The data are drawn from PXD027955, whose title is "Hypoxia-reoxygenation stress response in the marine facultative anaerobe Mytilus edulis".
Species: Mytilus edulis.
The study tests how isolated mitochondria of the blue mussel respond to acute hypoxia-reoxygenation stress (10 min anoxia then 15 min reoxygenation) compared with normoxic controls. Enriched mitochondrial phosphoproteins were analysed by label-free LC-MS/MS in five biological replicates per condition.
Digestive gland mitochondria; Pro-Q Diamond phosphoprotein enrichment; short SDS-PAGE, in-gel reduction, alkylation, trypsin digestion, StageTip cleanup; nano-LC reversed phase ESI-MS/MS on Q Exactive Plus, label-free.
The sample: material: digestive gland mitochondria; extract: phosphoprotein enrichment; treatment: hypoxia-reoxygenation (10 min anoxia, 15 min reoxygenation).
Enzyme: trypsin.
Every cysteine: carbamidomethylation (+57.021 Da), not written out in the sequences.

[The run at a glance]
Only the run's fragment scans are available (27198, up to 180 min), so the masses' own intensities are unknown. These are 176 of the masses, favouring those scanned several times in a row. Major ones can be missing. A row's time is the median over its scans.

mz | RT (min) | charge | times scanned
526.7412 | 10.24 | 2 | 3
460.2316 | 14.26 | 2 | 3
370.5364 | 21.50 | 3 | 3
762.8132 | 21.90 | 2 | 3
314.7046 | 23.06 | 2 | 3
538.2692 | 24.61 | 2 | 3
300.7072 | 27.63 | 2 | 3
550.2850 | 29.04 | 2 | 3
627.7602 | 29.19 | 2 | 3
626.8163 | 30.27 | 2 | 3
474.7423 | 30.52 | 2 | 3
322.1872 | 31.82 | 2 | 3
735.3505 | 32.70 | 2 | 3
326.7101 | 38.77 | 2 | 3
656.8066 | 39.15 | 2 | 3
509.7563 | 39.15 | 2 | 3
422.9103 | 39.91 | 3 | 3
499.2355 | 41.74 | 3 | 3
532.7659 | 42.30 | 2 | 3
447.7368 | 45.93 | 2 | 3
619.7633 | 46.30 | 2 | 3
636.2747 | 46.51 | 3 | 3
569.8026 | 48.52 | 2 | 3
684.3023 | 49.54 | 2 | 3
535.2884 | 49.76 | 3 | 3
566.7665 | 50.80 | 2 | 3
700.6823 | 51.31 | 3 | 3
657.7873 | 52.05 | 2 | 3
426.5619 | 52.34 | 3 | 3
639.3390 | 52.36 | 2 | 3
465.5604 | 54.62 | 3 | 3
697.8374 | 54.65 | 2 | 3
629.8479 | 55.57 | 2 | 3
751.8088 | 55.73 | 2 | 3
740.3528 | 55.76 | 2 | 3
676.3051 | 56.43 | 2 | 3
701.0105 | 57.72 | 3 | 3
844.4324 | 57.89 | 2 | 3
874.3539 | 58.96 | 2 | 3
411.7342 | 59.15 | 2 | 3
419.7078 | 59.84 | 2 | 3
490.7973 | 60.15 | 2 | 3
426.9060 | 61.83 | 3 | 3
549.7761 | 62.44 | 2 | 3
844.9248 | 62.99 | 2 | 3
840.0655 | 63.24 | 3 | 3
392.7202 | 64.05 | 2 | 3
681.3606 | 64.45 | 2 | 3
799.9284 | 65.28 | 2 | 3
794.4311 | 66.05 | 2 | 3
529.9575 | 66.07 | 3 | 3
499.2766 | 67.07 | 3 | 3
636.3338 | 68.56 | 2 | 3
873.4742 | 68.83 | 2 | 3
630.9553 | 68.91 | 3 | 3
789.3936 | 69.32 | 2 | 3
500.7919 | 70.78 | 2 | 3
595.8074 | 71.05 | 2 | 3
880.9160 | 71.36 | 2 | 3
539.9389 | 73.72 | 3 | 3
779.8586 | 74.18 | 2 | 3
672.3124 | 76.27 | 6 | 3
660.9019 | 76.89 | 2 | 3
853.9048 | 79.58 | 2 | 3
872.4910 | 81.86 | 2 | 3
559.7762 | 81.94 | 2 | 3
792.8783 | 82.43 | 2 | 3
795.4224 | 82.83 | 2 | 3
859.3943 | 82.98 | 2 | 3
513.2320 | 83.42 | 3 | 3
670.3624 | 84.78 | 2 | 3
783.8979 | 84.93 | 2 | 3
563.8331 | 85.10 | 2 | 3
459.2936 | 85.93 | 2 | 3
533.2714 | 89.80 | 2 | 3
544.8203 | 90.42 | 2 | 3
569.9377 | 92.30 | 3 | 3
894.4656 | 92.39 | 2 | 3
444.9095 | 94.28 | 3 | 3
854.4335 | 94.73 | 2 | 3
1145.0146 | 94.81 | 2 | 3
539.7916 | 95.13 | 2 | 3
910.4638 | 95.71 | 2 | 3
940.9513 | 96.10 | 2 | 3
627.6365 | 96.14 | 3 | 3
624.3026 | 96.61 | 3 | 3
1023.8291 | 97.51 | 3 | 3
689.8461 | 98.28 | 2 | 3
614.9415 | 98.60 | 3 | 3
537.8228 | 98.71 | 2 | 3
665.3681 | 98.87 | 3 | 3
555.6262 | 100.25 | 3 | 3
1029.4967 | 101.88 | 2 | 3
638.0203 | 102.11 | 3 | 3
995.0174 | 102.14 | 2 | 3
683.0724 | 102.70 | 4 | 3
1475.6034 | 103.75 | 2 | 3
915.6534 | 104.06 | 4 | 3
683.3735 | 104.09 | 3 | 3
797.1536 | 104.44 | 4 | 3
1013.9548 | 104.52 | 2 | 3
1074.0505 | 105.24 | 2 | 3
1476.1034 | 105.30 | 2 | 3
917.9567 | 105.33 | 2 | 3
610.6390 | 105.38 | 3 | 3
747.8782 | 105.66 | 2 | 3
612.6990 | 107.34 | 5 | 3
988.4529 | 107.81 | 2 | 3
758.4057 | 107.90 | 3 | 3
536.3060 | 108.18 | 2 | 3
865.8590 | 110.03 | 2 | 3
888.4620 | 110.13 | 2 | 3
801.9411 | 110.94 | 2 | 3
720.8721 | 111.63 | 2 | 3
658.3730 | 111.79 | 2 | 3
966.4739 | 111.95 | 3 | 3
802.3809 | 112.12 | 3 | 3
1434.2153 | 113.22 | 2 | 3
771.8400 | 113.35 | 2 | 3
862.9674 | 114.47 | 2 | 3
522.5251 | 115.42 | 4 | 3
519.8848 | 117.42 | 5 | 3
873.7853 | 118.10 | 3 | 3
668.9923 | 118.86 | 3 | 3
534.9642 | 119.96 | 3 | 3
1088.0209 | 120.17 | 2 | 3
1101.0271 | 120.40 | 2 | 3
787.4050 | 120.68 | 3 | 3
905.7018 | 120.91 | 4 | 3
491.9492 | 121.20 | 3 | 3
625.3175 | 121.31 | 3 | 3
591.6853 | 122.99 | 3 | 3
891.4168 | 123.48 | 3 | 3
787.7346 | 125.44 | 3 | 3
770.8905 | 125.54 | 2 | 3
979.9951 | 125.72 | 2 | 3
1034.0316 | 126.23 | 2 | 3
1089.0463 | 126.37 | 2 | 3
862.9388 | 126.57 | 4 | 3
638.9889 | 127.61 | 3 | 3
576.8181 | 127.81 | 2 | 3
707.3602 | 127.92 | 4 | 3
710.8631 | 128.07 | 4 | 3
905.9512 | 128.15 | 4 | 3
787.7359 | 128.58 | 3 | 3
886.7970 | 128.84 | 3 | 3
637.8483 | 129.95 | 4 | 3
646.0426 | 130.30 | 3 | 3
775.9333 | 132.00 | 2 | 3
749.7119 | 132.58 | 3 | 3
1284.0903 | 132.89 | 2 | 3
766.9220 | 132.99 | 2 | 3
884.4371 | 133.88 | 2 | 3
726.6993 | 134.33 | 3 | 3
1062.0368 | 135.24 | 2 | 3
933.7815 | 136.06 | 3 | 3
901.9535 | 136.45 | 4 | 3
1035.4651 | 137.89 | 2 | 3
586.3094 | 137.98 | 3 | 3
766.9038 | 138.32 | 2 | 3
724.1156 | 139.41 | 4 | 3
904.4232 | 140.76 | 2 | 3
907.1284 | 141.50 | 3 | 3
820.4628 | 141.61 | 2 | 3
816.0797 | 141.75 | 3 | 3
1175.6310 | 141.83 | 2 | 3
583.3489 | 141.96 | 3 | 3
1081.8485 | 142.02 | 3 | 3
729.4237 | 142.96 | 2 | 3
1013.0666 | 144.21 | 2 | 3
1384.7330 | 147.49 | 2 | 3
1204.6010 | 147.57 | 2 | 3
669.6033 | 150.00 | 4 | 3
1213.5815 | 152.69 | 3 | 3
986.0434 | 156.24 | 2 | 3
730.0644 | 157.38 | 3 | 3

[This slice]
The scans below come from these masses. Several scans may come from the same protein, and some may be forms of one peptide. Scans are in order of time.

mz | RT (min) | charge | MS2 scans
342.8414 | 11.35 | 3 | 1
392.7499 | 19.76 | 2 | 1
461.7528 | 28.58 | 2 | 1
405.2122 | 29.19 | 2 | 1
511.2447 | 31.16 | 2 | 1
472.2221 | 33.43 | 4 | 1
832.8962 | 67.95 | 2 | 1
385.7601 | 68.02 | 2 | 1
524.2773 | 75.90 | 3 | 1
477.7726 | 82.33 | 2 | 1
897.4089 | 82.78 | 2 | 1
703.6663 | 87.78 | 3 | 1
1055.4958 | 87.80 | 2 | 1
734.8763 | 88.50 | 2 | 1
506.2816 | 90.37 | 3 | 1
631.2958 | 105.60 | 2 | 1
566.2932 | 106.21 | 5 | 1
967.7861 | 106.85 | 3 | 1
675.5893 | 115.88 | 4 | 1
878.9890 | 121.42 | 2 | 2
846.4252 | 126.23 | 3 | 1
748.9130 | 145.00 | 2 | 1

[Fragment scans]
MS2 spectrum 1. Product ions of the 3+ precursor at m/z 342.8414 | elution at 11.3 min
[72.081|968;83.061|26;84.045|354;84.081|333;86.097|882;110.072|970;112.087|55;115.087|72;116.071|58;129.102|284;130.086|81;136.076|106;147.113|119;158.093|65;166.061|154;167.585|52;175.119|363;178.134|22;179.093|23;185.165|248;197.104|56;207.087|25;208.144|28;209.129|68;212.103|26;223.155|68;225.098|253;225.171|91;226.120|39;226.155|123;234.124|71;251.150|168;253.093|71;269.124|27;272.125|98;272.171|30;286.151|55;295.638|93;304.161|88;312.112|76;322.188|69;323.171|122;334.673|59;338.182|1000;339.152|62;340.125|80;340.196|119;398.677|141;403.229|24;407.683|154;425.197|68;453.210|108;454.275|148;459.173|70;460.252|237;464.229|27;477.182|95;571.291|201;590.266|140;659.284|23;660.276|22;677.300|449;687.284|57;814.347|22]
Match: VIHSHDYR
Conf.: 0.98
Ions assigned:
[72.081|968 immonium V;83.061|26 none;84.045|354 none;84.081|333 none;86.097|882 immonium L/I;110.072|970 immonium H;112.087|55 immonium R-NH3;115.087|72 none;116.071|58 none;129.102|284 none;130.086|81 none;136.076|106 immonium Y;147.113|119 none;158.093|65 y(1)-NH3;166.061|154 none;167.585|52 none;175.119|363 y(1);178.134|22 none;179.093|23 none;185.165|248 a(2);197.104|56 internal HS-CO;207.087|25 internal HS-H2O;208.144|28 none;209.129|68 none;212.103|26 none;223.155|68 internal IH-CO;225.098|253 internal HS;225.171|91 none;226.120|39 none;226.155|123 none;234.124|71 none;251.150|168 internal IH;253.093|71 internal HD;269.124|27 none;272.125|98 y(6)+++;272.171|30 none;286.151|55 none;295.638|93 y(4)++;304.161|88 none;312.112|76 none;322.188|69 none;323.171|122 none;334.673|59 none;338.182|1000 y(2);339.152|62 y(5)++;340.125|80 internal SHD;340.196|119 none;398.677|141 y(6)-H2O++;403.229|24 none;407.683|154 y(6)++;425.197|68 none;453.210|108 y(3);454.275|148 none;459.173|70 none;460.252|237 none;464.229|27 y(7)++;477.182|95 internal HSHD;571.291|201 none;590.266|140 y(4);659.284|23 y(5)-H2O;660.276|22 y(5)-NH3;677.300|449 y(5);687.284|57 none;814.347|22 none]

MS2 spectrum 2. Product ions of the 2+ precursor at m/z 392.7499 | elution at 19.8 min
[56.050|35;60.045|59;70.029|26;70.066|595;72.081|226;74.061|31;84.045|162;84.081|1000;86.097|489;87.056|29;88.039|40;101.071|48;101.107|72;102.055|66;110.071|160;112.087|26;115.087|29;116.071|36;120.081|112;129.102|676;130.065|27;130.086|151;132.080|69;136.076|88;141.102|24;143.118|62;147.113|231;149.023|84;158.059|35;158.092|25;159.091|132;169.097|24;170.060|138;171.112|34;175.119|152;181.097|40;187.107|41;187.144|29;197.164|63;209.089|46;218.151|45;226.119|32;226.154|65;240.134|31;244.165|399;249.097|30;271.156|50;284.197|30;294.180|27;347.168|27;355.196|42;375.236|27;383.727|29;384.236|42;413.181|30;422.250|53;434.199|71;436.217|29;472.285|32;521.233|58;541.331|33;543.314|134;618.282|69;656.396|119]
Match: KLGLEPK
Conf.: 0.90
Ions assigned:
[56.050|35 none;60.045|59 none;70.029|26 none;70.066|595 immonium P;72.081|226 none;74.061|31 none;84.045|162 immonium E-H2O;84.081|1000 immonium K-NH3;86.097|489 immonium L/I;87.056|29 none;88.039|40 none;101.071|48 none;101.107|72 a(1);102.055|66 immonium E;110.071|160 none;112.087|26 none;115.087|29 none;116.071|36 none;120.081|112 none;129.102|676 y(1)-H2O;130.065|27 none;130.086|151 y(1)-NH3;132.080|69 none;136.076|88 none;141.102|24 none;143.118|62 none;147.113|231 y(1);149.023|84 none;158.059|35 none;158.092|25 none;159.091|132 none;169.097|24 none;170.060|138 none;171.112|34 none;175.119|152 none;181.097|40 none;187.107|41 none;187.144|29 none;197.164|63 none;209.089|46 none;218.151|45 none;226.119|32 none;226.154|65 y(2)-H2O;240.134|31 none;244.165|399 y(2);249.097|30 none;271.156|50 none;284.197|30 internal LGL;294.180|27 none;347.168|27 none;355.196|42 y(3)-H2O;375.236|27 none;383.727|29 none;384.236|42 parent-NH3++;413.181|30 none;422.250|53 none;434.199|71 none;436.217|29 none;472.285|32 none;521.233|58 none;541.331|33 b(5);543.314|134 y(5);618.282|69 none;656.396|119 y(6)]

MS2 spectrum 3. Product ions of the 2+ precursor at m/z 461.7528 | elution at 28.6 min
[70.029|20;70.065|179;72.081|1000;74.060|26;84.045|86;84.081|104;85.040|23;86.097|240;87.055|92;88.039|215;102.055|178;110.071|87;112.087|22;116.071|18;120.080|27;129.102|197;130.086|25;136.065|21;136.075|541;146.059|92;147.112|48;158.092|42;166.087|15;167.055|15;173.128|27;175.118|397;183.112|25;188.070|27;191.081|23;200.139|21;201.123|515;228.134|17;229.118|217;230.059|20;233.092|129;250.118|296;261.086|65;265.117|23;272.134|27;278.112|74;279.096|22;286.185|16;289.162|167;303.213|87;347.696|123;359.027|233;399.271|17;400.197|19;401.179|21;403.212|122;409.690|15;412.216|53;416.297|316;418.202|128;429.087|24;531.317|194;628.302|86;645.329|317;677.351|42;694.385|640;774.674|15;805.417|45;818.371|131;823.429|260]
Match: VEYDIKR
Conf.: 0.99
Ions assigned:
[70.029|20 none;70.065|179 none;72.081|1000 immonium V;74.060|26 none;84.045|86 immonium E-H2O;84.081|104 immonium K-NH3;85.040|23 none;86.097|240 immonium L/I;87.055|92 none;88.039|215 immonium D;102.055|178 immonium E;110.071|87 none;112.087|22 immonium R-NH3;116.071|18 none;120.080|27 none;129.102|197 none;130.086|25 none;136.065|21 none;136.075|541 immonium Y;146.059|92 none;147.112|48 none;158.092|42 y(1)-NH3;166.087|15 none;167.055|15 none;173.128|27 none;175.118|397 y(1);183.112|25 none;188.070|27 none;191.081|23 none;200.139|21 none;201.123|515 a(2);228.134|17 none;229.118|217 b(2);230.059|20 none;233.092|129 none;250.118|296 none;261.086|65 none;265.117|23 none;272.134|27 none;278.112|74 none;279.096|22 internal YD;286.185|16 y(2)-NH3;289.162|167 none;303.213|87 y(2);347.696|123 y(5)++;359.027|233 none;399.271|17 y(3)-NH3;400.197|19 none;401.179|21 none;403.212|122 y(6)-H2O++;409.690|15 none;412.216|53 y(6)++;416.297|316 y(3);418.202|128 none;429.087|24 none;531.317|194 y(4);628.302|86 none;645.329|317 none;677.351|42 none;694.385|640 y(5);774.674|15 none;805.417|45 y(6)-H2O;818.371|131 none;823.429|260 y(6)]

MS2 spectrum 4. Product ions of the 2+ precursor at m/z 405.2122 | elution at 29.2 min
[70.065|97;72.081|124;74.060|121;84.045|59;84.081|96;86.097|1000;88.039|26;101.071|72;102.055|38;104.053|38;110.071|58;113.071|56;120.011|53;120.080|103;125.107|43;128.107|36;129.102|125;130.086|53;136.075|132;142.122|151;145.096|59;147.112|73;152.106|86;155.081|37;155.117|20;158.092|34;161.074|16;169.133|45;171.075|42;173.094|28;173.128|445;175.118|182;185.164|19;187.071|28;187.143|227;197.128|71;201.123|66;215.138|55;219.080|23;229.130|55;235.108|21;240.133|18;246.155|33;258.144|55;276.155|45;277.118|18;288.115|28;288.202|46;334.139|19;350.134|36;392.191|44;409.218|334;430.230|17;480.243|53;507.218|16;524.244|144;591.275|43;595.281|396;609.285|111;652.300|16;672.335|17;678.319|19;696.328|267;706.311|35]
Match: LTADYAR
Conf.: 0.99
Ions assigned:
[70.065|97 none;72.081|124 none;74.060|121 immonium T;84.045|59 none;84.081|96 none;86.097|1000 immonium L/I;88.039|26 immonium D;101.071|72 none;102.055|38 none;104.053|38 none;110.071|58 none;113.071|56 none;120.011|53 none;120.080|103 none;125.107|43 none;128.107|36 none;129.102|125 none;130.086|53 none;136.075|132 immonium Y;142.122|151 none;145.096|59 none;147.112|73 none;152.106|86 none;155.081|37 none;155.117|20 none;158.092|34 y(1)-NH3;161.074|16 none;169.133|45 none;171.075|42 none;173.094|28 none;173.128|445 none;175.118|182 y(1);185.164|19 none;187.071|28 internal AD;187.143|227 a(2);197.128|71 b(2)-H2O;201.123|66 none;215.138|55 b(2);219.080|23 none;229.130|55 y(2)-NH3;235.108|21 internal YA;240.133|18 none;246.155|33 y(2);258.144|55 none;276.155|45 none;277.118|18 none;288.115|28 none;288.202|46 none;334.139|19 none;350.134|36 internal ADY;392.191|44 y(3)-NH3;409.218|334 y(3);430.230|17 none;480.243|53 none;507.218|16 y(4)-NH3;524.244|144 y(4);591.275|43 none;595.281|396 y(5);609.285|111 none;652.300|16 none;672.335|17 none;678.319|19 y(6)-H2O;696.328|267 y(6);706.311|35 none]

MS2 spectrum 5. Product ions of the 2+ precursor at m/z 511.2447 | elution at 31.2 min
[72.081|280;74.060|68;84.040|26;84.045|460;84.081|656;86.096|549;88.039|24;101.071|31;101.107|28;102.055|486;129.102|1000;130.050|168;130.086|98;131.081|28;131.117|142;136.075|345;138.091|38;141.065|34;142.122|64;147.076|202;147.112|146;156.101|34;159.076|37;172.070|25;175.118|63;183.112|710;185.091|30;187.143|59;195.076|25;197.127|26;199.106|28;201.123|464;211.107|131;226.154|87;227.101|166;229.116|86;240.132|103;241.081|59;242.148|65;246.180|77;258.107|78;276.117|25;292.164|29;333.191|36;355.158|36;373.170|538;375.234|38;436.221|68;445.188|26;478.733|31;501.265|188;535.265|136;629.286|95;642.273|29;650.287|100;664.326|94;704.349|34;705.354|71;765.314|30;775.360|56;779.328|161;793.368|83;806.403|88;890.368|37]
Match: EVEYKPEQ
Conf.: 0.99
Ions assigned:
[72.081|280 immonium V;74.060|68 none;84.040|26 none;84.045|460 immonium E-H2O;84.081|656 immonium K-NH3;86.096|549 none;88.039|24 none;101.071|31 immonium Q;101.107|28 immonium K;102.055|486 a(1);129.102|1000 none;130.050|168 y(1)-NH3;130.086|98 none;131.081|28 none;131.117|142 none;136.075|345 immonium Y;138.091|38 none;141.065|34 none;142.122|64 none;147.076|202 y(1);147.112|146 none;156.101|34 none;159.076|37 none;172.070|25 none;175.118|63 none;183.112|710 none;185.091|30 none;187.143|59 none;195.076|25 none;197.127|26 none;199.106|28 none;201.123|464 a(2);211.107|131 b(2)-H2O;226.154|87 none;227.101|166 none;229.116|86 b(2);240.132|103 none;241.081|59 none;242.148|65 none;246.180|77 none;258.107|78 y(2)-H2O;276.117|25 y(2);292.164|29 none;333.191|36 none;355.158|36 y(3)-H2O;373.170|538 y(3);375.234|38 none;436.221|68 none;445.188|26 none;478.733|31 none;501.265|188 y(4);535.265|136 none;629.286|95 none;642.273|29 none;650.287|100 none;664.326|94 y(5);704.349|34 none;705.354|71 none;765.314|30 none;775.360|56 y(6)-H2O;779.328|161 none;793.368|83 y(6);806.403|88 none;890.368|37 none]

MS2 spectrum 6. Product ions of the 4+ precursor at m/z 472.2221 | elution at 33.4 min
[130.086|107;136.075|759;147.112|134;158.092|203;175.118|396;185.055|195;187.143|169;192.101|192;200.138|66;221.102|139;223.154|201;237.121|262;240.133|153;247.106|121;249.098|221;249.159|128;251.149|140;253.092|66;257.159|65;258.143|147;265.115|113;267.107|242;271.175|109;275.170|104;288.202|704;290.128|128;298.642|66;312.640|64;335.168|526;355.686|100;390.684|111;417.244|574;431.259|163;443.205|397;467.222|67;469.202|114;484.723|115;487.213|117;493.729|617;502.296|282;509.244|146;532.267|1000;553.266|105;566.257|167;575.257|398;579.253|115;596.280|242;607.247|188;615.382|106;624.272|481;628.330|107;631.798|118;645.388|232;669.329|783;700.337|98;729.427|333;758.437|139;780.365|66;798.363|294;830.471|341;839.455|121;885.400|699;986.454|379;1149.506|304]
Match: DNKEHIYTSEHDELR
Conf.: 0.99
Ions assigned:
[130.086|107 none;136.075|759 immonium Y;147.112|134 none;158.092|203 y(1)-NH3;175.118|396 y(1);185.055|195 none;187.143|169 none;192.101|192 none;200.138|66 none;221.102|139 none;223.154|201 internal HI-CO;237.121|262 internal YT-CO;240.133|153 internal KE-H2O;247.106|121 internal YT-H2O;249.098|221 internal EH-H2O;249.159|128 none;251.149|140 internal HI;253.092|66 internal HD;257.159|65 none;258.143|147 internal KE;265.115|113 internal YT;267.107|242 internal EH;271.175|109 y(2)-NH3;275.170|104 none;288.202|704 y(2);290.128|128 none;298.642|66 none;312.640|64 b(5)++;335.168|526 y(5)++;355.686|100 none;390.684|111 y(6)-H2O++;417.244|574 y(3);431.259|163 none;443.205|397 y(7)++;467.222|67 y(11)+++;469.202|114 b(4)-H2O;484.723|115 y(8)-H2O++;487.213|117 b(4);493.729|617 y(8)++;502.296|282 none;509.244|146 internal NKEH;532.267|1000 y(4);553.266|105 none;566.257|167 y(9)-H2O++;575.257|398 y(9)++;579.253|115 none;596.280|242 a(5);607.247|188 b(5)-NH3;615.382|106 none;624.272|481 b(5);628.330|107 none;631.798|118 y(10)++;645.388|232 none;669.329|783 y(5);700.337|98 y(11)++;729.427|333 none;758.437|139 none;780.365|66 y(6)-H2O;798.363|294 y(6);830.471|341 none;839.455|121 none;885.400|699 y(7);986.454|379 y(8);1149.506|304 y(9)]

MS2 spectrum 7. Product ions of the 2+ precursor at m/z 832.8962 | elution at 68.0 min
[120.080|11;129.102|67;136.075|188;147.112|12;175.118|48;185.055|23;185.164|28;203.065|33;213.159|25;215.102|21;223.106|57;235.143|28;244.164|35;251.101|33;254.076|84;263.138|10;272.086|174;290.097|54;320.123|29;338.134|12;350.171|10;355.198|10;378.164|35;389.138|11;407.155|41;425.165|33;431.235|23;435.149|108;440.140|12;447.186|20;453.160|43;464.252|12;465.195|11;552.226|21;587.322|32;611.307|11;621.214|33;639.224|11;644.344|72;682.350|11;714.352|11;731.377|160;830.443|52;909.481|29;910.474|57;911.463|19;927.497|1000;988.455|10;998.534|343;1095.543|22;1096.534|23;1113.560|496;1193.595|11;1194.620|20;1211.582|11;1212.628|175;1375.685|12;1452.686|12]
Match: DSSYVDAPVSGGVNAAR
Conf.: 0.99
Ions assigned:
[120.080|11 none;129.102|67 none;136.075|188 immonium Y;147.112|12 none;175.118|48 y(1);185.055|23 b(2)-H2O;185.164|28 none;203.065|33 b(2);213.159|25 none;215.102|21 internal VD;223.106|57 internal SY-CO;235.143|28 internal YV-CO;244.164|35 none;251.101|33 internal SY;254.076|84 none;263.138|10 internal YV;272.086|174 b(3)-H2O;290.097|54 b(3);320.123|29 internal SSY-H2O;338.134|12 internal SSY;350.171|10 internal SYV;355.198|10 internal APVS;378.164|35 internal YVD;389.138|11 none;407.155|41 none;425.165|33 a(4);431.235|23 y(4);435.149|108 b(4)-H2O;440.140|12 none;447.186|20 none;453.160|43 b(4);464.252|12 y(10)++;465.195|11 internal SYVD;552.226|21 b(5);587.322|32 y(6);611.307|11 none;621.214|33 none;639.224|11 none;644.344|72 y(7);682.350|11 none;714.352|11 y(8)-NH3;731.377|160 y(8);830.443|52 y(9);909.481|29 y(10)-H2O;910.474|57 y(10)-NH3;911.463|19 none;927.497|1000 y(10);988.455|10 none;998.534|343 y(11);1095.543|22 y(12)-H2O;1096.534|23 y(12)-NH3;1113.560|496 y(12);1193.595|11 none;1194.620|20 y(13)-H2O;1211.582|11 none;1212.628|175 y(13);1375.685|12 y(14);1452.686|12 none]

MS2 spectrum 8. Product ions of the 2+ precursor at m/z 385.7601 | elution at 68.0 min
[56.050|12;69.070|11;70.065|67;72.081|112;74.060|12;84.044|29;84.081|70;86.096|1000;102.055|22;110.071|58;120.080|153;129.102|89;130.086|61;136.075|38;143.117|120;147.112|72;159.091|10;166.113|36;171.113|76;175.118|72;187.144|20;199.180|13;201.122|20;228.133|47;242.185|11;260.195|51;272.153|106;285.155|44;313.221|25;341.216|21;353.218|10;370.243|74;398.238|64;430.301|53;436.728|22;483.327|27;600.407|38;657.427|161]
Match: LGGIGLIK
Conf.: 0.98
Ions assigned:
[56.050|12 none;69.070|11 none;70.065|67 none;72.081|112 none;74.060|12 none;84.044|29 none;84.081|70 immonium K-NH3;86.096|1000 immonium L/I;102.055|22 none;110.071|58 none;120.080|153 none;129.102|89 y(1)-H2O;130.086|61 y(1)-NH3;136.075|38 none;143.117|120 a(2);147.112|72 y(1);159.091|10 none;166.113|36 none;171.113|76 b(2);175.118|72 none;187.144|20 none;199.180|13 none;201.122|20 none;228.133|47 b(3);242.185|11 y(2)-H2O;260.195|51 y(2);272.153|106 none;285.155|44 internal GGIG;313.221|25 a(4);341.216|21 b(4);353.218|10 none;370.243|74 a(5);398.238|64 b(5);430.301|53 y(4);436.728|22 none;483.327|27 none;600.407|38 y(6);657.427|161 y(7)]

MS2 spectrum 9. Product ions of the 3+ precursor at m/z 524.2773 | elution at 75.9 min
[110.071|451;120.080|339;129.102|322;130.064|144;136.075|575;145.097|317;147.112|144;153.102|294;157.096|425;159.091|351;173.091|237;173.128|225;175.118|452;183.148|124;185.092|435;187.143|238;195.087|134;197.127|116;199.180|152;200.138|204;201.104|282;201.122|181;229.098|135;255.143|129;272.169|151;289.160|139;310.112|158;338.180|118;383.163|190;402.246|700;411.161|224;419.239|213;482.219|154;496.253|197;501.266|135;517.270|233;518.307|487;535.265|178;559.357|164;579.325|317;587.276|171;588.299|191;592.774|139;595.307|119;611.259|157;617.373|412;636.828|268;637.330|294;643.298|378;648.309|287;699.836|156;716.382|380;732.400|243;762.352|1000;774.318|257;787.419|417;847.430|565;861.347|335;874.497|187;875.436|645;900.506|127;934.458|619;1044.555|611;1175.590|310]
Match: SPIPMGSLAHQIYR via the M+1 peak
Conf.: 0.99
Ions assigned:
[110.071|451 immonium H;120.080|339 none;129.102|322 none;130.064|144 none;136.075|575 immonium Y;145.097|317 none;147.112|144 none;153.102|294 none;157.096|425 a(2);159.091|351 none;173.091|237 none;173.128|225 none;175.118|452 y(1);183.148|124 none;185.092|435 b(2);187.143|238 none;195.087|134 none;197.127|116 none;199.180|152 none;200.138|204 none;201.104|282 none;201.122|181 none;229.098|135 none;255.143|129 none;272.169|151 none;289.160|139 none;310.112|158 none;338.180|118 y(2);383.163|190 none;402.246|700 none;411.161|224 none;419.239|213 none;482.219|154 none;496.253|197 b(10)++;501.266|135 none;517.270|233 none;518.307|487 none;535.265|178 none;559.357|164 none;579.325|317 y(4);587.276|171 none;588.299|191 y(10)++;592.774|139 none;595.307|119 none;611.259|157 none;617.373|412 none;636.828|268 y(11)++;637.330|294 y(11)++ 13C;643.298|378 none;648.309|287 none;699.836|156 none;716.382|380 y(5);732.400|243 none;762.352|1000 none;774.318|257 none;787.419|417 y(6);847.430|565 none;861.347|335 none;874.497|187 none;875.436|645 none;900.506|127 y(7);934.458|619 none;1044.555|611 y(9);1175.590|310 y(10)]

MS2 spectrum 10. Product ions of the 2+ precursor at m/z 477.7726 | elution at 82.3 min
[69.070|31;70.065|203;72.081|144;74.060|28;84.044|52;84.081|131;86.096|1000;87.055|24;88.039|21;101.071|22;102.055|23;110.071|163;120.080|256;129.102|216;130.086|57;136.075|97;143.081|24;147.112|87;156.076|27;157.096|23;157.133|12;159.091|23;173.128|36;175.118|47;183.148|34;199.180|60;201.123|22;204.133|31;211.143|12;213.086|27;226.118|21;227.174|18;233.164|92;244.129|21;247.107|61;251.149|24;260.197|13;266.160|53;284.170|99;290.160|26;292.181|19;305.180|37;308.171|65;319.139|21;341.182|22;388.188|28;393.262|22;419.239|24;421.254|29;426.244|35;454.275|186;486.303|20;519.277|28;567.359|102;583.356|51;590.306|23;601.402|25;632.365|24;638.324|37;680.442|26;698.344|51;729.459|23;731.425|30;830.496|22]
Match: (-17.03)-QYLIGLHK
Conf.: 0.99
Ions assigned:
[69.070|31 none;70.065|203 none;72.081|144 none;74.060|28 none;84.044|52 a(1);84.081|131 immonium K-NH3;86.096|1000 immonium L/I;87.055|24 none;88.039|21 none;101.071|22 immonium Q;102.055|23 none;110.071|163 immonium H;120.080|256 none;129.102|216 y(1)-H2O;130.086|57 y(1)-NH3;136.075|97 immonium Y;143.081|24 none;147.112|87 y(1);156.076|27 none;157.096|23 none;157.133|12 none;159.091|23 none;173.128|36 none;175.118|47 none;183.148|34 none;199.180|60 internal LI-CO;201.123|22 none;204.133|31 none;211.143|12 none;213.086|27 none;226.118|21 none;227.174|18 internal LI;233.164|92 none;244.129|21 none;247.107|61 a(2);251.149|24 internal LH;260.197|13 none;266.160|53 y(2)-H2O;284.170|99 y(2);290.160|26 none;292.181|19 none;305.180|37 none;308.171|65 internal GLH;319.139|21 none;341.182|22 none;388.188|28 b(3);393.262|22 none;419.239|24 none;421.254|29 internal IGLH;426.244|35 none;454.275|186 y(4);486.303|20 none;519.277|28 none;567.359|102 y(5);583.356|51 none;590.306|23 none;601.402|25 none;632.365|24 none;638.324|37 none;680.442|26 y(6);698.344|51 none;729.459|23 none;731.425|30 none;830.496|22 none]

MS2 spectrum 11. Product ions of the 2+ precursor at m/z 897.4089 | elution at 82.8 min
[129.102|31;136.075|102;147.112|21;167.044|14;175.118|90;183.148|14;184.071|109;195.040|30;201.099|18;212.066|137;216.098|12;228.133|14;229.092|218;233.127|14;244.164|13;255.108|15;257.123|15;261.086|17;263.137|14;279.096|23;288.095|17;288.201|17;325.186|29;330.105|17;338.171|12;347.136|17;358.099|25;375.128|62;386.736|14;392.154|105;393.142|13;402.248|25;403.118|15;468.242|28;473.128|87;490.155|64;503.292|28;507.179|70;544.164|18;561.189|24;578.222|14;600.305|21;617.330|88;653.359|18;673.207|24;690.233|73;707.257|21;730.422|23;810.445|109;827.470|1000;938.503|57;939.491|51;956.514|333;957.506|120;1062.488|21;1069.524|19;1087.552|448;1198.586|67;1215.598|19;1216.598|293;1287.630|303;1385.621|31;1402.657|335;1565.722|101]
Match: NNYDAEMEPLNTNLR
Conf.: 0.99
Ions assigned:
[129.102|31 none;136.075|102 immonium Y;147.112|21 none;167.044|14 none;175.118|90 y(1);183.148|14 none;184.071|109 none;195.040|30 none;201.099|18 a(2);212.066|137 b(2)-NH3;216.098|12 internal NT;228.133|14 internal LN;229.092|218 b(2);233.127|14 none;244.164|13 none;255.108|15 none;257.123|15 none;261.086|17 none;263.137|14 none;279.096|23 internal YD;288.095|17 none;288.201|17 y(2);325.186|29 internal PLN;330.105|17 none;338.171|12 none;347.136|17 none;358.099|25 none;375.128|62 b(3)-NH3;386.736|14 none;392.154|105 b(3);393.142|13 none;402.248|25 y(3);403.118|15 none;468.242|28 none;473.128|87 none;490.155|64 b(4)-NH3;503.292|28 y(4);507.179|70 b(4);544.164|18 none;561.189|24 b(5)-NH3;578.222|14 b(5);600.305|21 y(5)-NH3;617.330|88 y(5);653.359|18 internal PLNTNL;673.207|24 none;690.233|73 b(6)-NH3;707.257|21 b(6);730.422|23 y(6);810.445|109 y(7)-NH3;827.470|1000 y(7);938.503|57 y(8)-H2O;939.491|51 y(8)-NH3;956.514|333 y(8);957.506|120 none;1062.488|21 none;1069.524|19 none;1087.552|448 y(9);1198.586|67 y(10)-H2O;1215.598|19 none;1216.598|293 y(10);1287.630|303 y(11);1385.621|31 y(12)-NH3;1402.657|335 y(12);1565.722|101 y(13)]

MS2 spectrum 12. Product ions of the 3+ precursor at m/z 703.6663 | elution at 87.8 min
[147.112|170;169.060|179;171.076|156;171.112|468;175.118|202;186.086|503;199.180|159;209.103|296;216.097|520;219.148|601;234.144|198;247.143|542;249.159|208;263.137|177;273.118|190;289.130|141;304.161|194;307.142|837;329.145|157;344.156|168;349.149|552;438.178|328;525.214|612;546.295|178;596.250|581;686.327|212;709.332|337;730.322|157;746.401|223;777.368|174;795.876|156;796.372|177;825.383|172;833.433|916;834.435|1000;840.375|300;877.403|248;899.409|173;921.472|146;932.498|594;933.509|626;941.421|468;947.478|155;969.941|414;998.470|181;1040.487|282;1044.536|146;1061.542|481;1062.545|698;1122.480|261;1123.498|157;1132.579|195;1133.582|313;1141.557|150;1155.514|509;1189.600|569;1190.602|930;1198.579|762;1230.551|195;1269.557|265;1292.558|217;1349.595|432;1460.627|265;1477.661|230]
Match: AVGQYIQGHDVTMLASMCK
Conf.: 0.99
Ions assigned:
[147.112|170 y(1);169.060|179 none;171.076|156 none;171.112|468 b(2);175.118|202 none;186.086|503 none;199.180|159 none;209.103|296 none;216.097|520 none;219.148|601 none;234.144|198 none;247.143|542 none;249.159|208 none;263.137|177 none;273.118|190 none;289.130|141 y(2)-H2O;304.161|194 none;307.142|837 y(2);329.145|157 none;344.156|168 none;349.149|552 internal GQY;438.178|328 y(3);525.214|612 y(4);546.295|178 none;596.250|581 y(5);686.327|212 none;709.332|337 y(6);730.322|157 y(13)-H2O++;746.401|223 none;777.368|174 none;795.876|156 y(14)++;796.372|177 y(14)++ 13C;825.383|172 none;833.433|916 none;834.435|1000 none;840.375|300 y(7);877.403|248 y(15)++;899.409|173 none;921.472|146 none;932.498|594 none;933.509|626 none;941.421|468 y(8);947.478|155 none;969.941|414 y(17)++;998.470|181 none;1040.487|282 y(9);1044.536|146 none;1061.542|481 none;1062.545|698 none;1122.480|261 none;1123.498|157 none;1132.579|195 none;1133.582|313 none;1141.557|150 none;1155.514|509 y(10);1189.600|569 none;1190.602|930 none;1198.579|762 none;1230.551|195 none;1269.557|265 none;1292.558|217 none;1349.595|432 y(12);1460.627|265 y(13)-NH3;1477.661|230 y(13)]

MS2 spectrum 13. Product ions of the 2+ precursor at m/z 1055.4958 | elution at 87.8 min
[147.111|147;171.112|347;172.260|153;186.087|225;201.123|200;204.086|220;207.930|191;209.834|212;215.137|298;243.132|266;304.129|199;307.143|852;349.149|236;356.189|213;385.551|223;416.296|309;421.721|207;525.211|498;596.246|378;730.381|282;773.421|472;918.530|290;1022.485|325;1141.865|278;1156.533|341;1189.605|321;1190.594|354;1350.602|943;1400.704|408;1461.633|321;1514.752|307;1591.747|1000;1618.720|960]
Match: AVGQYIQGHDVTMLASMCK via the M+1 peak
Conf.: 0.65
Alternatives: AVGQYIQ(+0.98)GHDVTMLASMCK (prob. 0.15); something unlisted (prob. 0.20)
Deamidation and a 13C precursor both add about 1 Da.
Ions assigned under the best match:
[147.111|147 y(1);171.112|347 b(2);172.260|153 none;186.087|225 none;201.123|200 none;204.086|220 none;207.930|191 none;209.834|212 none;215.137|298 none;243.132|266 none;304.129|199 none;307.143|852 y(2);349.149|236 internal GQY;356.189|213 b(4);385.551|223 none;416.296|309 none;421.721|207 none;525.211|498 y(4);596.246|378 y(5);730.381|282 none;773.421|472 none;918.530|290 none;1022.485|325 none;1141.865|278 none;1156.533|341 none;1189.605|321 none;1190.594|354 none;1350.602|943 none;1400.704|408 none;1461.633|321 none;1514.752|307 none;1591.747|1000 none;1618.720|960 none]

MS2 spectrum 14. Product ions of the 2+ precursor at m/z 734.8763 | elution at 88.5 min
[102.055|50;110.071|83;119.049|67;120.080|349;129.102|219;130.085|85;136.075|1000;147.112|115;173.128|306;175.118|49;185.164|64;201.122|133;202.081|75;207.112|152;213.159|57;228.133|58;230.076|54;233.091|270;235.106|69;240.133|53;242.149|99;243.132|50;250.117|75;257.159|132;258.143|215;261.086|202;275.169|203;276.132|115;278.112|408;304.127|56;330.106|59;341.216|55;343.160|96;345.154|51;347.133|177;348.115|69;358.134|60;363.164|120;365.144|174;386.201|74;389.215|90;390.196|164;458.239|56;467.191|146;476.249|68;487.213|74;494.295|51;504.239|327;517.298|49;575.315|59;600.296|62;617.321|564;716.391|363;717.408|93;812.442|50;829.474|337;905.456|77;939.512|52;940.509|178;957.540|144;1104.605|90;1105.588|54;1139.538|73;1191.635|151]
Match: YNSFQLVLNDQK
Conf.: 0.99
Ions assigned:
[102.055|50 none;110.071|83 none;119.049|67 none;120.080|349 immonium F;129.102|219 y(1)-H2O;130.085|85 y(1)-NH3;136.075|1000 immonium Y;147.112|115 y(1);173.128|306 none;175.118|49 none;185.164|64 internal LV-CO;201.122|133 none;202.081|75 internal NS;207.112|152 internal SF-CO;213.159|57 internal LV;228.133|58 internal LN;230.076|54 internal ND;233.091|270 none;235.106|69 internal SF;240.133|53 none;242.149|99 internal QL;243.132|50 none;250.117|75 a(2);257.159|132 y(2)-H2O;258.143|215 y(2)-NH3;261.086|202 b(2)-NH3;275.169|203 y(2);276.132|115 internal FQ;278.112|408 b(2);304.127|56 none;330.106|59 none;341.216|55 internal QLV;343.160|96 internal LND;345.154|51 internal SFQ-H2O;347.133|177 b(3)-H2O;348.115|69 b(3)-NH3;358.134|60 internal NDQ;363.164|120 internal SFQ;365.144|174 b(3);386.201|74 none;389.215|90 internal FQL;390.196|164 y(3);458.239|56 none;467.191|146 none;476.249|68 internal SFQL;487.213|74 y(4)-NH3;494.295|51 none;504.239|327 y(4);517.298|49 none;575.315|59 none;600.296|62 y(5)-NH3;617.321|564 y(5);716.391|363 y(6);717.408|93 none;812.442|50 y(7)-NH3;829.474|337 y(7);905.456|77 none;939.512|52 y(8)-H2O;940.509|178 y(8)-NH3;957.540|144 y(8);1104.605|90 y(9);1105.588|54 none;1139.538|73 none;1191.635|151 y(10)]

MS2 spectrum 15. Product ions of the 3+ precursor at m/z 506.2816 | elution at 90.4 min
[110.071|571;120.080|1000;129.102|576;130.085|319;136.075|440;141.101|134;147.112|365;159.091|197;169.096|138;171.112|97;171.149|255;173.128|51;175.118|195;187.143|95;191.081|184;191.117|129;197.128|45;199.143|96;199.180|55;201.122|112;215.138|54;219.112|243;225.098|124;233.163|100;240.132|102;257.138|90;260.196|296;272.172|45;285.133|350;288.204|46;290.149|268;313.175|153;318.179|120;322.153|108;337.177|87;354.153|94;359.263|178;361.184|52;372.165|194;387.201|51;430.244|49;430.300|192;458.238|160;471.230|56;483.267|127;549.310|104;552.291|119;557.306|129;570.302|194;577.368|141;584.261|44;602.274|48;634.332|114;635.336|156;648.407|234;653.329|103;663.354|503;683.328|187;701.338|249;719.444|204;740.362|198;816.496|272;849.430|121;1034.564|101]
Match: VVFHSMPAAFAVLK
Conf.: 0.99
Ions assigned:
[110.071|571 immonium H;120.080|1000 immonium F;129.102|576 y(1)-H2O;130.085|319 y(1)-NH3;136.075|440 none;141.101|134 internal PA-CO;147.112|365 y(1);159.091|197 none;169.096|138 internal PA;171.112|97 internal AV;171.149|255 a(2);173.128|51 none;175.118|195 none;187.143|95 none;191.081|184 none;191.117|129 internal AF-CO;197.128|45 none;199.143|96 b(2);199.180|55 none;201.122|112 none;215.138|54 none;219.112|243 internal AF;225.098|124 internal HS;233.163|100 none;240.132|102 internal PAA;257.138|90 internal FH-CO;260.196|296 y(2);272.172|45 none;285.133|350 internal FH;288.204|46 none;290.149|268 internal AAF;313.175|153 none;318.179|120 internal FAV;322.153|108 none;337.177|87 none;354.153|94 internal FHS-H2O;359.263|178 y(3);361.184|52 internal AAFA;372.165|194 internal FHS;387.201|51 internal PAAF;430.244|49 none;430.300|192 y(4);458.238|160 internal PAAFA;471.230|56 internal VFHS;483.267|127 b(4);549.310|104 none;552.291|119 b(5)-H2O;557.306|129 internal PAAFAV;570.302|194 b(5);577.368|141 y(5);584.261|44 none;602.274|48 none;634.332|114 none;635.336|156 none;648.407|234 y(6);653.329|103 none;663.354|503 none;683.328|187 b(6)-H2O;701.338|249 b(6);719.444|204 y(7);740.362|198 none;816.496|272 y(8);849.430|121 none;1034.564|101 y(10)]

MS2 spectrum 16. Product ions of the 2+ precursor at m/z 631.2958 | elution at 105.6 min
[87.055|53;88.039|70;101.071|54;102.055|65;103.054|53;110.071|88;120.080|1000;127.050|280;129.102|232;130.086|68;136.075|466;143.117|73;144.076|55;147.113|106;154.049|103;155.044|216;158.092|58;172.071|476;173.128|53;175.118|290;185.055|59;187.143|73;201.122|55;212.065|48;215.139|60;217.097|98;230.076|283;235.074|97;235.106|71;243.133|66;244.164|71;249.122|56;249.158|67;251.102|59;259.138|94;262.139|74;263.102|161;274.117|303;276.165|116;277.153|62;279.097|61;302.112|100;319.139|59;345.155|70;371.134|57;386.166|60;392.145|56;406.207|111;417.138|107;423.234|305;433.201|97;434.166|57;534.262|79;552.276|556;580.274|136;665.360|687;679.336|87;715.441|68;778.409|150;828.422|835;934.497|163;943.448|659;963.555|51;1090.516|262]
Match: GNFDYLEFTR
Conf.: 0.99
Ions assigned:
[87.055|53 immonium N;88.039|70 immonium D;101.071|54 none;102.055|65 immonium E;103.054|53 none;110.071|88 none;120.080|1000 immonium F;127.050|280 none;129.102|232 none;130.086|68 none;136.075|466 immonium Y;143.117|73 none;144.076|55 a(2);147.113|106 none;154.049|103 none;155.044|216 b(2)-NH3;158.092|58 y(1)-NH3;172.071|476 b(2);173.128|53 none;175.118|290 y(1);185.055|59 none;187.143|73 none;201.122|55 none;212.065|48 none;215.139|60 internal LE-CO;217.097|98 none;230.076|283 none;235.074|97 none;235.106|71 internal FD-CO;243.133|66 internal LE;244.164|71 none;249.122|56 internal FT;249.158|67 internal YL-CO;251.102|59 internal DY-CO;259.138|94 y(2)-NH3;262.139|74 none;263.102|161 internal FD;274.117|303 none;276.165|116 y(2);277.153|62 internal YL;279.097|61 internal DY;302.112|100 b(3)-NH3;319.139|59 b(3);345.155|70 none;371.134|57 none;386.166|60 none;392.145|56 none;406.207|111 y(3)-NH3;417.138|107 b(4)-NH3;423.234|305 y(3);433.201|97 none;434.166|57 b(4);534.262|79 y(4)-H2O;552.276|556 y(4);580.274|136 none;665.360|687 y(5);679.336|87 none;715.441|68 none;778.409|150 none;828.422|835 y(6);934.497|163 none;943.448|659 y(7);963.555|51 none;1090.516|262 y(8)]
Apparently also in the isolation window: DNVGVVVFGNDK/2 at m/z 631.82, with y(1) 147.11, b(2) 230.08, y(2) 262.14, b(4) 386.17, y(4) 433.20, y(5) 580.27, y(6) 679.34, y(7) 778.41, y(9) 934.50

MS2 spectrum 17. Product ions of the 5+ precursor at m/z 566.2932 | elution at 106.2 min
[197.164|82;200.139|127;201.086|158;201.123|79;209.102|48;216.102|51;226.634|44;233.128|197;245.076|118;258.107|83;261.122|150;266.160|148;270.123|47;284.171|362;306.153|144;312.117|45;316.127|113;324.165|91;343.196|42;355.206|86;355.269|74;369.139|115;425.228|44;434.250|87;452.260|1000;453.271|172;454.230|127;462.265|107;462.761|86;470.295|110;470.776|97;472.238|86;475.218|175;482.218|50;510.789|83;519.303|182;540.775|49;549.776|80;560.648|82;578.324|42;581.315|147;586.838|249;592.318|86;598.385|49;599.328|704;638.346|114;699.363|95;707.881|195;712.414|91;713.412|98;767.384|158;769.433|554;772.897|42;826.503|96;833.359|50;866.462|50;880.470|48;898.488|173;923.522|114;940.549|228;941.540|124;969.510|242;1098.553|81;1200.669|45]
Match: KIIDKDINPYVDEWEAEGIFPAHK
Conf.: 0.99
Ions assigned:
[197.164|82 none;200.139|127 b(5)+++;201.086|158 internal EA;201.123|79 none;209.102|48 internal AH;216.102|51 none;226.634|44 y(4)++;233.128|197 internal PY-CO;245.076|118 internal DE;258.107|83 internal AEG;261.122|150 internal PY;266.160|148 y(2)-H2O;270.123|47 none;284.171|362 y(2);306.153|144 internal PAH;312.117|45 none;316.127|113 internal EW;324.165|91 none;343.196|42 none;355.206|86 y(3);355.269|74 b(3);369.139|115 none;425.228|44 none;434.250|87 y(4)-H2O;452.260|1000 y(4);453.271|172 b(4)-NH3;454.230|127 none;462.265|107 b(8)-NH3++;462.761|86 none;470.295|110 b(4);470.776|97 b(8)++;472.238|86 internal IDKD;475.218|175 internal PYVD;482.218|50 none;510.789|83 b(9)-NH3++;519.303|182 b(9)++;540.775|49 y(10)-H2O++;549.776|80 y(10)++;560.648|82 none;578.324|42 none;581.315|147 none;586.838|249 none;592.318|86 b(10)-NH3++;598.385|49 b(5);599.328|704 y(5);638.346|114 none;699.363|95 b(12)-NH3++;707.881|195 b(12)++;712.414|91 y(6);713.412|98 b(6);767.384|158 none;769.433|554 y(7);772.897|42 none;826.503|96 b(7);833.359|50 none;866.462|50 none;880.470|48 y(8)-H2O;898.488|173 y(8);923.522|114 b(8)-NH3;940.549|228 b(8);941.540|124 none;969.510|242 y(9);1098.553|81 y(10);1200.669|45 b(10)]

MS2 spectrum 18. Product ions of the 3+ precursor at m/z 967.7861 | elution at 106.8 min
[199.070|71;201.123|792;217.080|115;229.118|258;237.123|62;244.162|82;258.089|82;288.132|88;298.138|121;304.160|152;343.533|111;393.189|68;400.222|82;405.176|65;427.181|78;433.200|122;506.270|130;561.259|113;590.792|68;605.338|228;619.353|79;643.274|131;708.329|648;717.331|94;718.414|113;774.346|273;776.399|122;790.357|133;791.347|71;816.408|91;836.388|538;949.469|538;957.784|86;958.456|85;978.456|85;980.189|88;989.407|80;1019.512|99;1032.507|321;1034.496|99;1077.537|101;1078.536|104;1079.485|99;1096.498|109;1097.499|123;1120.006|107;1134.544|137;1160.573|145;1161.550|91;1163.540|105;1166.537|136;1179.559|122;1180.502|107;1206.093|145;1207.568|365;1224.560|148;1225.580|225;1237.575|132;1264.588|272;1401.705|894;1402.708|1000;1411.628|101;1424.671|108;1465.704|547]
Match: VPASHIIGDEGMGFTYQM(+15.99)LQFQEER via the M+2 peak
Conf.: 0.99
Ions assigned:
[199.070|71 none;201.123|792 none;217.080|115 none;229.118|258 none;237.123|62 none;244.162|82 none;258.089|82 none;288.132|88 none;298.138|121 none;304.160|152 y(2);343.533|111 none;393.189|68 internal PASH;400.222|82 none;405.176|65 internal FQE;427.181|78 none;433.200|122 y(3);506.270|130 internal PASHI;561.259|113 y(4);590.792|68 none;605.338|228 b(6);619.353|79 internal PASHII;643.274|131 none;708.329|648 y(5);717.331|94 none;718.414|113 b(7);774.346|273 none;776.399|122 none;790.357|133 none;791.347|71 none;816.408|91 none;836.388|538 y(6);949.469|538 y(7);957.784|86 none;958.456|85 none;978.456|85 none;980.189|88 none;989.407|80 none;1019.512|99 b(10);1032.507|321 y(8)-CH4SO;1034.496|99 none;1077.537|101 none;1078.536|104 none;1079.485|99 y(8)-NH3;1096.498|109 y(8);1097.499|123 y(8) 13C;1120.006|107 none;1134.544|137 none;1160.573|145 none;1161.550|91 none;1163.540|105 none;1166.537|136 none;1179.559|122 none;1180.502|107 none;1206.093|145 none;1207.568|365 b(12);1224.560|148 y(9);1225.580|225 none;1237.575|132 none;1264.588|272 b(13);1401.705|894 none;1402.708|1000 none;1411.628|101 none;1424.671|108 y(11)-CH4SO;1465.704|547 none]

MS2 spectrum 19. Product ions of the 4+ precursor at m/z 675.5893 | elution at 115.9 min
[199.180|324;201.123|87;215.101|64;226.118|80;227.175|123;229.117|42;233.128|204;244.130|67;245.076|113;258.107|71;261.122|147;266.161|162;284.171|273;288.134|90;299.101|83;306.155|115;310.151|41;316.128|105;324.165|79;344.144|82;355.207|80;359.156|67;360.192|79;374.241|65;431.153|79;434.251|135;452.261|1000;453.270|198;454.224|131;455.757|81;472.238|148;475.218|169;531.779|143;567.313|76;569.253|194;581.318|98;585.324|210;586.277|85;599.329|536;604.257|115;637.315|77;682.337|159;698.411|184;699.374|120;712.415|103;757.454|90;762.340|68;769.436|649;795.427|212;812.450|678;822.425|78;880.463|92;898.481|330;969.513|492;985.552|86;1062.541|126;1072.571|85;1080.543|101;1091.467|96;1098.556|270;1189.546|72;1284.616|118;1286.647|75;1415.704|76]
Compared with scan 17, this peptide measures about 128.10 Da lighter. The peaks in common include scan 17's y(3), y(4), y(5), y(6), y(7), y(8), y(9) and y(10). Moved by the same mass: that scan's b(3) to 227.18 (b(2) here), b(6) to 585.32 (b(5) here), b(7) to 698.41 (b(6) here), b(8) to 812.45 (b(7) here), b(10) to 1072.57 (b(9) here).
Match: IIDKDINPYVDEWEAEGIFPAHK
Conf.: 0.99
Ions assigned:
[199.180|324 a(2);201.123|87 internal ID-CO;215.101|64 internal VD;226.118|80 none;227.175|123 b(2);229.117|42 internal ID;233.128|204 internal PY-CO;244.130|67 internal DK;245.076|113 internal DE;258.107|71 internal AEG;261.122|147 internal PY;266.161|162 y(2)-H2O;284.171|273 y(2);288.134|90 internal EW-CO;299.101|83 none;306.155|115 internal PAH;310.151|41 none;316.128|105 internal EW;324.165|79 none;344.144|82 internal VDE;355.207|80 y(3);359.156|67 internal DKD;360.192|79 internal PYV;374.241|65 none;431.153|79 internal DEW;434.251|135 y(4)-H2O;452.261|1000 y(4);453.270|198 b(4)-NH3;454.224|131 none;455.757|81 none;472.238|148 internal IDKD;475.218|169 internal PYVD;531.779|143 none;567.313|76 b(5)-H2O;569.253|194 none;581.318|98 none;585.324|210 b(5);586.277|85 none;599.329|536 y(5);604.257|115 internal PYVDE;637.315|77 none;682.337|159 none;698.411|184 b(6);699.374|120 none;712.415|103 y(6);757.454|90 none;762.340|68 none;769.436|649 y(7);795.427|212 b(7)-NH3;812.450|678 b(7);822.425|78 none;880.463|92 y(8)-H2O;898.481|330 y(8);969.513|492 y(9);985.552|86 none;1062.541|126 none;1072.571|85 b(9);1080.543|101 y(10)-H2O;1091.467|96 none;1098.556|270 y(10);1189.546|72 none;1284.616|118 none;1286.647|75 b(11);1415.704|76 b(12)]

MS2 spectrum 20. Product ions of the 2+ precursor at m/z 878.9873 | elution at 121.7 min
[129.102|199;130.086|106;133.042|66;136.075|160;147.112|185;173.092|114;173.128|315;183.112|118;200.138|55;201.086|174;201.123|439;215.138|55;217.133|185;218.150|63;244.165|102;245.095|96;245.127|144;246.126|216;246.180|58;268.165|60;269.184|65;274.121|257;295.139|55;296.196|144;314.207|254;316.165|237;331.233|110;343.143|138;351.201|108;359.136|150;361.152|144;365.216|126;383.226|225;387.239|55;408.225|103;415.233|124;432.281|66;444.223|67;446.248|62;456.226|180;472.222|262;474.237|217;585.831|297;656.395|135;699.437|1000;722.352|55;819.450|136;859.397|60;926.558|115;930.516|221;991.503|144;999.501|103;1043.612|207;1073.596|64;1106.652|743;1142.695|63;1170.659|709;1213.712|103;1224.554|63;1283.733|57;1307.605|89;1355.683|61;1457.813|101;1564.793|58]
Match: SLICLPM(+15.99)NLPGITIAK
Conf.: 0.99
Ions assigned:
[129.102|199 y(1)-H2O;130.086|106 y(1)-NH3;133.042|66 immonium C(cam);136.075|160 none;147.112|185 y(1);173.092|114 none;173.128|315 a(2);183.112|118 b(2)-H2O;200.138|55 y(2)-H2O;201.086|174 none;201.123|439 b(2);215.138|55 internal IT;217.133|185 none;218.150|63 y(2);244.165|102 none;245.095|96 internal PM(+15.99);245.127|144 none;246.126|216 internal IC-CO;246.180|58 none;268.165|60 internal LPG;269.184|65 none;274.121|257 internal IC;295.139|55 none;296.196|144 b(3)-H2O;314.207|254 b(3);316.165|237 none;331.233|110 y(3);343.143|138 none;351.201|108 none;359.136|150 internal PM(+15.99)N;361.152|144 none;365.216|126 none;383.226|225 none;387.239|55 none;408.225|103 none;415.233|124 none;432.281|66 y(4);444.223|67 none;446.248|62 none;456.226|180 b(4)-H2O;472.222|262 internal LPM(+15.99)N;474.237|217 b(4);585.831|297 y(11)++;656.395|135 none;699.437|1000 y(7);722.352|55 none;819.450|136 none;859.397|60 none;926.558|115 y(9);930.516|221 none;991.503|144 none;999.501|103 none;1043.612|207 none;1073.596|64 y(10);1106.652|743 y(11)-CH4SO;1142.695|63 none;1170.659|709 y(11);1213.712|103 none;1224.554|63 none;1283.733|57 y(12);1307.605|89 none;1355.683|61 none;1457.813|101 none;1564.793|58 none]

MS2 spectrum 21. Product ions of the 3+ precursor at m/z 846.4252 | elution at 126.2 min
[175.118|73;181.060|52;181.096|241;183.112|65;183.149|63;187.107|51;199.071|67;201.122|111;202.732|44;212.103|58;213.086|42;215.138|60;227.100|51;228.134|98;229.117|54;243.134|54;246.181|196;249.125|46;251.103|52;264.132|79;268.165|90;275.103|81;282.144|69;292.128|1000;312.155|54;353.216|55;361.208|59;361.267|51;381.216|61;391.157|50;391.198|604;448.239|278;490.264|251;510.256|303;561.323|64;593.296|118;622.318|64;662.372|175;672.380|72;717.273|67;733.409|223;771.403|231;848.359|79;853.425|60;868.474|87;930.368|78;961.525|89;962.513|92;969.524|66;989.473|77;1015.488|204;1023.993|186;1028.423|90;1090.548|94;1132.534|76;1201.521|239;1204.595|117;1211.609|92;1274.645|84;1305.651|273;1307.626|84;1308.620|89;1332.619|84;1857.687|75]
Match: YQVVPPSVETMTNEDLATLSDVK via the M+1 peak
Conf.: 0.99
Ions assigned:
[175.118|73 none;181.060|52 none;181.096|241 none;183.112|65 internal LS-H2O;183.149|63 none;187.107|51 internal SV;199.071|67 none;201.122|111 internal LS;202.732|44 none;212.103|58 none;213.086|42 none;215.138|60 internal TL;227.100|51 none;228.134|98 internal QV;229.117|54 internal VE;243.134|54 none;246.181|196 y(2);249.125|46 none;251.103|52 none;264.132|79 a(2);268.165|90 none;275.103|81 b(2)-NH3;282.144|69 internal PPS;292.128|1000 b(2);312.155|54 none;353.216|55 none;361.208|59 y(3);361.267|51 none;381.216|61 none;391.157|50 none;391.198|604 b(3);448.239|278 y(4);490.264|251 b(4);510.256|303 internal PPSVE;561.323|64 y(5);593.296|118 none;622.318|64 none;662.372|175 y(6);672.380|72 none;717.273|67 none;733.409|223 y(7);771.403|231 b(7);848.359|79 none;853.425|60 none;868.474|87 none;930.368|78 none;961.525|89 y(9);962.513|92 none;969.524|66 none;989.473|77 none;1015.488|204 y(19)-NH3++;1023.993|186 y(19)++;1028.423|90 none;1090.548|94 y(10);1132.534|76 none;1201.521|239 none;1204.595|117 y(11);1211.609|92 none;1274.645|84 none;1305.651|273 y(12);1307.626|84 none;1308.620|89 none;1332.619|84 none;1857.687|75 none]

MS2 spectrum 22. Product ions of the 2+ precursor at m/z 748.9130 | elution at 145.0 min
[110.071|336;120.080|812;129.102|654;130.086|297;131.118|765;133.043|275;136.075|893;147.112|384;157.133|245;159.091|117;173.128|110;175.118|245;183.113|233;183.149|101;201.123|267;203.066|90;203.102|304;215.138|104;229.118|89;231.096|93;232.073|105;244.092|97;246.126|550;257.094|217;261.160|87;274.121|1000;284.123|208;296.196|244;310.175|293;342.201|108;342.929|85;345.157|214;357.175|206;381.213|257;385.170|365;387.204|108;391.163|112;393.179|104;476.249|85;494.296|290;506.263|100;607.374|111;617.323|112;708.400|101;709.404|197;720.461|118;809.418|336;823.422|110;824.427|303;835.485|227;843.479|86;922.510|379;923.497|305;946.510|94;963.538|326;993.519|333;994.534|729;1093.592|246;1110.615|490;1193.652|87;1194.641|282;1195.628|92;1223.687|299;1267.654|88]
Match: LCLFQDLLLAYK
Conf.: 0.99
Ions assigned:
[110.071|336 none;120.080|812 immonium F;129.102|654 y(1)-H2O;130.086|297 y(1)-NH3;131.118|765 none;133.043|275 immonium C(cam);136.075|893 immonium Y;147.112|384 y(1);157.133|245 none;159.091|117 none;173.128|110 none;175.118|245 none;183.113|233 none;183.149|101 none;201.123|267 internal DL-CO;203.066|90 none;203.102|304 none;215.138|104 none;229.118|89 internal DL;231.096|93 none;232.073|105 none;244.092|97 internal QD;246.126|550 a(2);257.094|217 none;261.160|87 internal LF;274.121|1000 b(2);284.123|208 none;296.196|244 none;310.175|293 y(2);342.201|108 internal DLL;342.929|85 none;345.157|214 none;357.175|206 internal QDL;381.213|257 y(3);385.170|365 none;387.204|108 b(3);391.163|112 none;393.179|104 none;476.249|85 none;494.296|290 y(4);506.263|100 none;607.374|111 y(5);617.323|112 none;708.400|101 none;709.404|197 none;720.461|118 y(6);809.418|336 none;823.422|110 none;824.427|303 none;835.485|227 y(7);843.479|86 none;922.510|379 none;923.497|305 none;946.510|94 y(8)-NH3;963.538|326 y(8);993.519|333 none;994.534|729 none;1093.592|246 y(9)-NH3;1110.615|490 y(9);1193.652|87 none;1194.641|282 none;1195.628|92 none;1223.687|299 y(10);1267.654|88 none]

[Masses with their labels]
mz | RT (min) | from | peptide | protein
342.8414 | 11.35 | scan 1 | VIHSHDYR | Flavin-containing monooxygenase (A0A8S3RID3)
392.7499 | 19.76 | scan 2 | KLGLEPK | 3-hydroxyisobutyrate dehydrogenase (A0A8S3VNM0)
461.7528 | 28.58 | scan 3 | VEYDIKR | Calcium uniporter protein (A0A8S3TRA9)
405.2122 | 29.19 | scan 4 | LTADYAR | AtuD (A0A8S3Q7W6)
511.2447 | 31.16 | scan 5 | EVEYKPEQ | Calcium uniporter protein (A0A8S3TRA9)
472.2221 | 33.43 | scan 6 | DNKEHIYTSEHDELR | AtuD (A0A8S3Q7W6)
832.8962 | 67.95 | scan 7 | DSSYVDAPVSGGVNAAR | 3-hydroxyisobutyrate dehydrogenase (A0A8S3VNM0)
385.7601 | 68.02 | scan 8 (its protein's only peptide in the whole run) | LGGIGLIK | UPF0598 protein C8orf82,UPF0598 protein CG30010,UPF0598 protein C8orf82 homolog,UPF0598 protein F59C6.12 (A0A8S3S975) (rests on one peptide)
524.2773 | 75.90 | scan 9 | SPIPMGSLAHQIYR via the M+1 peak | 3-hydroxyisobutyrate dehydrogenase (A0A8S3VNM0)
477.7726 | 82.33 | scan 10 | (-17.03)-QYLIGLHK | Calcium uniporter protein (A0A8S3TRA9)
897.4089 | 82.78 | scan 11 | NNYDAEMEPLNTNLR | Uncharacterized protein (A0A8S3QL15)
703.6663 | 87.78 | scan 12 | AVGQYIQGHDVTMLASMCK | AtuD (A0A8S3Q7W6)
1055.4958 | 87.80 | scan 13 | AVGQYIQGHDVTMLASMCK via the M+1 peak (uncertain) | AtuD (A0A8S3Q7W6)
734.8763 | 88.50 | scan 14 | YNSFQLVLNDQK | Calcium uniporter protein (A0A8S3TRA9)
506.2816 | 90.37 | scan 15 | VVFHSMPAAFAVLK | Uncharacterized protein (A0A8S3QL15)
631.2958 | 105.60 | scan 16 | GNFDYLEFTR | EF-hand domain-containing protein (A0A8S3TTY2)
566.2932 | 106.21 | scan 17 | KIIDKDINPYVDEWEAEGIFPAHK | AtuD (A0A8S3Q7W6)
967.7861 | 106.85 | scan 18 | VPASHIIGDEGMGFTYQM(+15.99)LQFQEER via the M+2 peak | AtuD (A0A8S3Q7W6)
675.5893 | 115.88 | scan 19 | IIDKDINPYVDEWEAEGIFPAHK | AtuD (A0A8S3Q7W6)
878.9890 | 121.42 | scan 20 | SLICLPM(+15.99)NLPGITIAK | AtuD (A0A8S3Q7W6)
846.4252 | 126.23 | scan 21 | YQVVPPSVETMTNEDLATLSDVK via the M+1 peak | Calcium uniporter protein (A0A8S3TRA9)
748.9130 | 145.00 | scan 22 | LCLFQDLLLAYK | SNX8 (A0A8S3V4B8)

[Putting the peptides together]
- Scans 2, 7 and 9: 3 peptides of 3-hydroxyisobutyrate dehydrogenase (MEDL_69258, A0A8S3VNM0). These scans cover residues 116-132, 197-203 and 263-276 of its 302 residues.
- Scans 3, 5, 10, 14 and 21: 5 peptides of Calcium uniporter protein (MEDL_48764, A0A8S3TRA9). These scans cover residues 20-54, 172-179, 201-207 and 220-227 of its 227 residues.
- Scans 4, 6, 12, 13, 17, 18, 19 and 20: 7 peptides of AtuD (MEDL_7309, A0A8S3Q7W6). These scans cover residues 33-47, 52-75, 218-233, 255-279, 296-302 and 338-356 of its 423 residues.
- Scans 11 and 15: 2 peptides of Uncharacterized protein (MEDL_10603, A0A8S3QL15). These scans cover residues 352-365 and 602-616 of its 620 residues.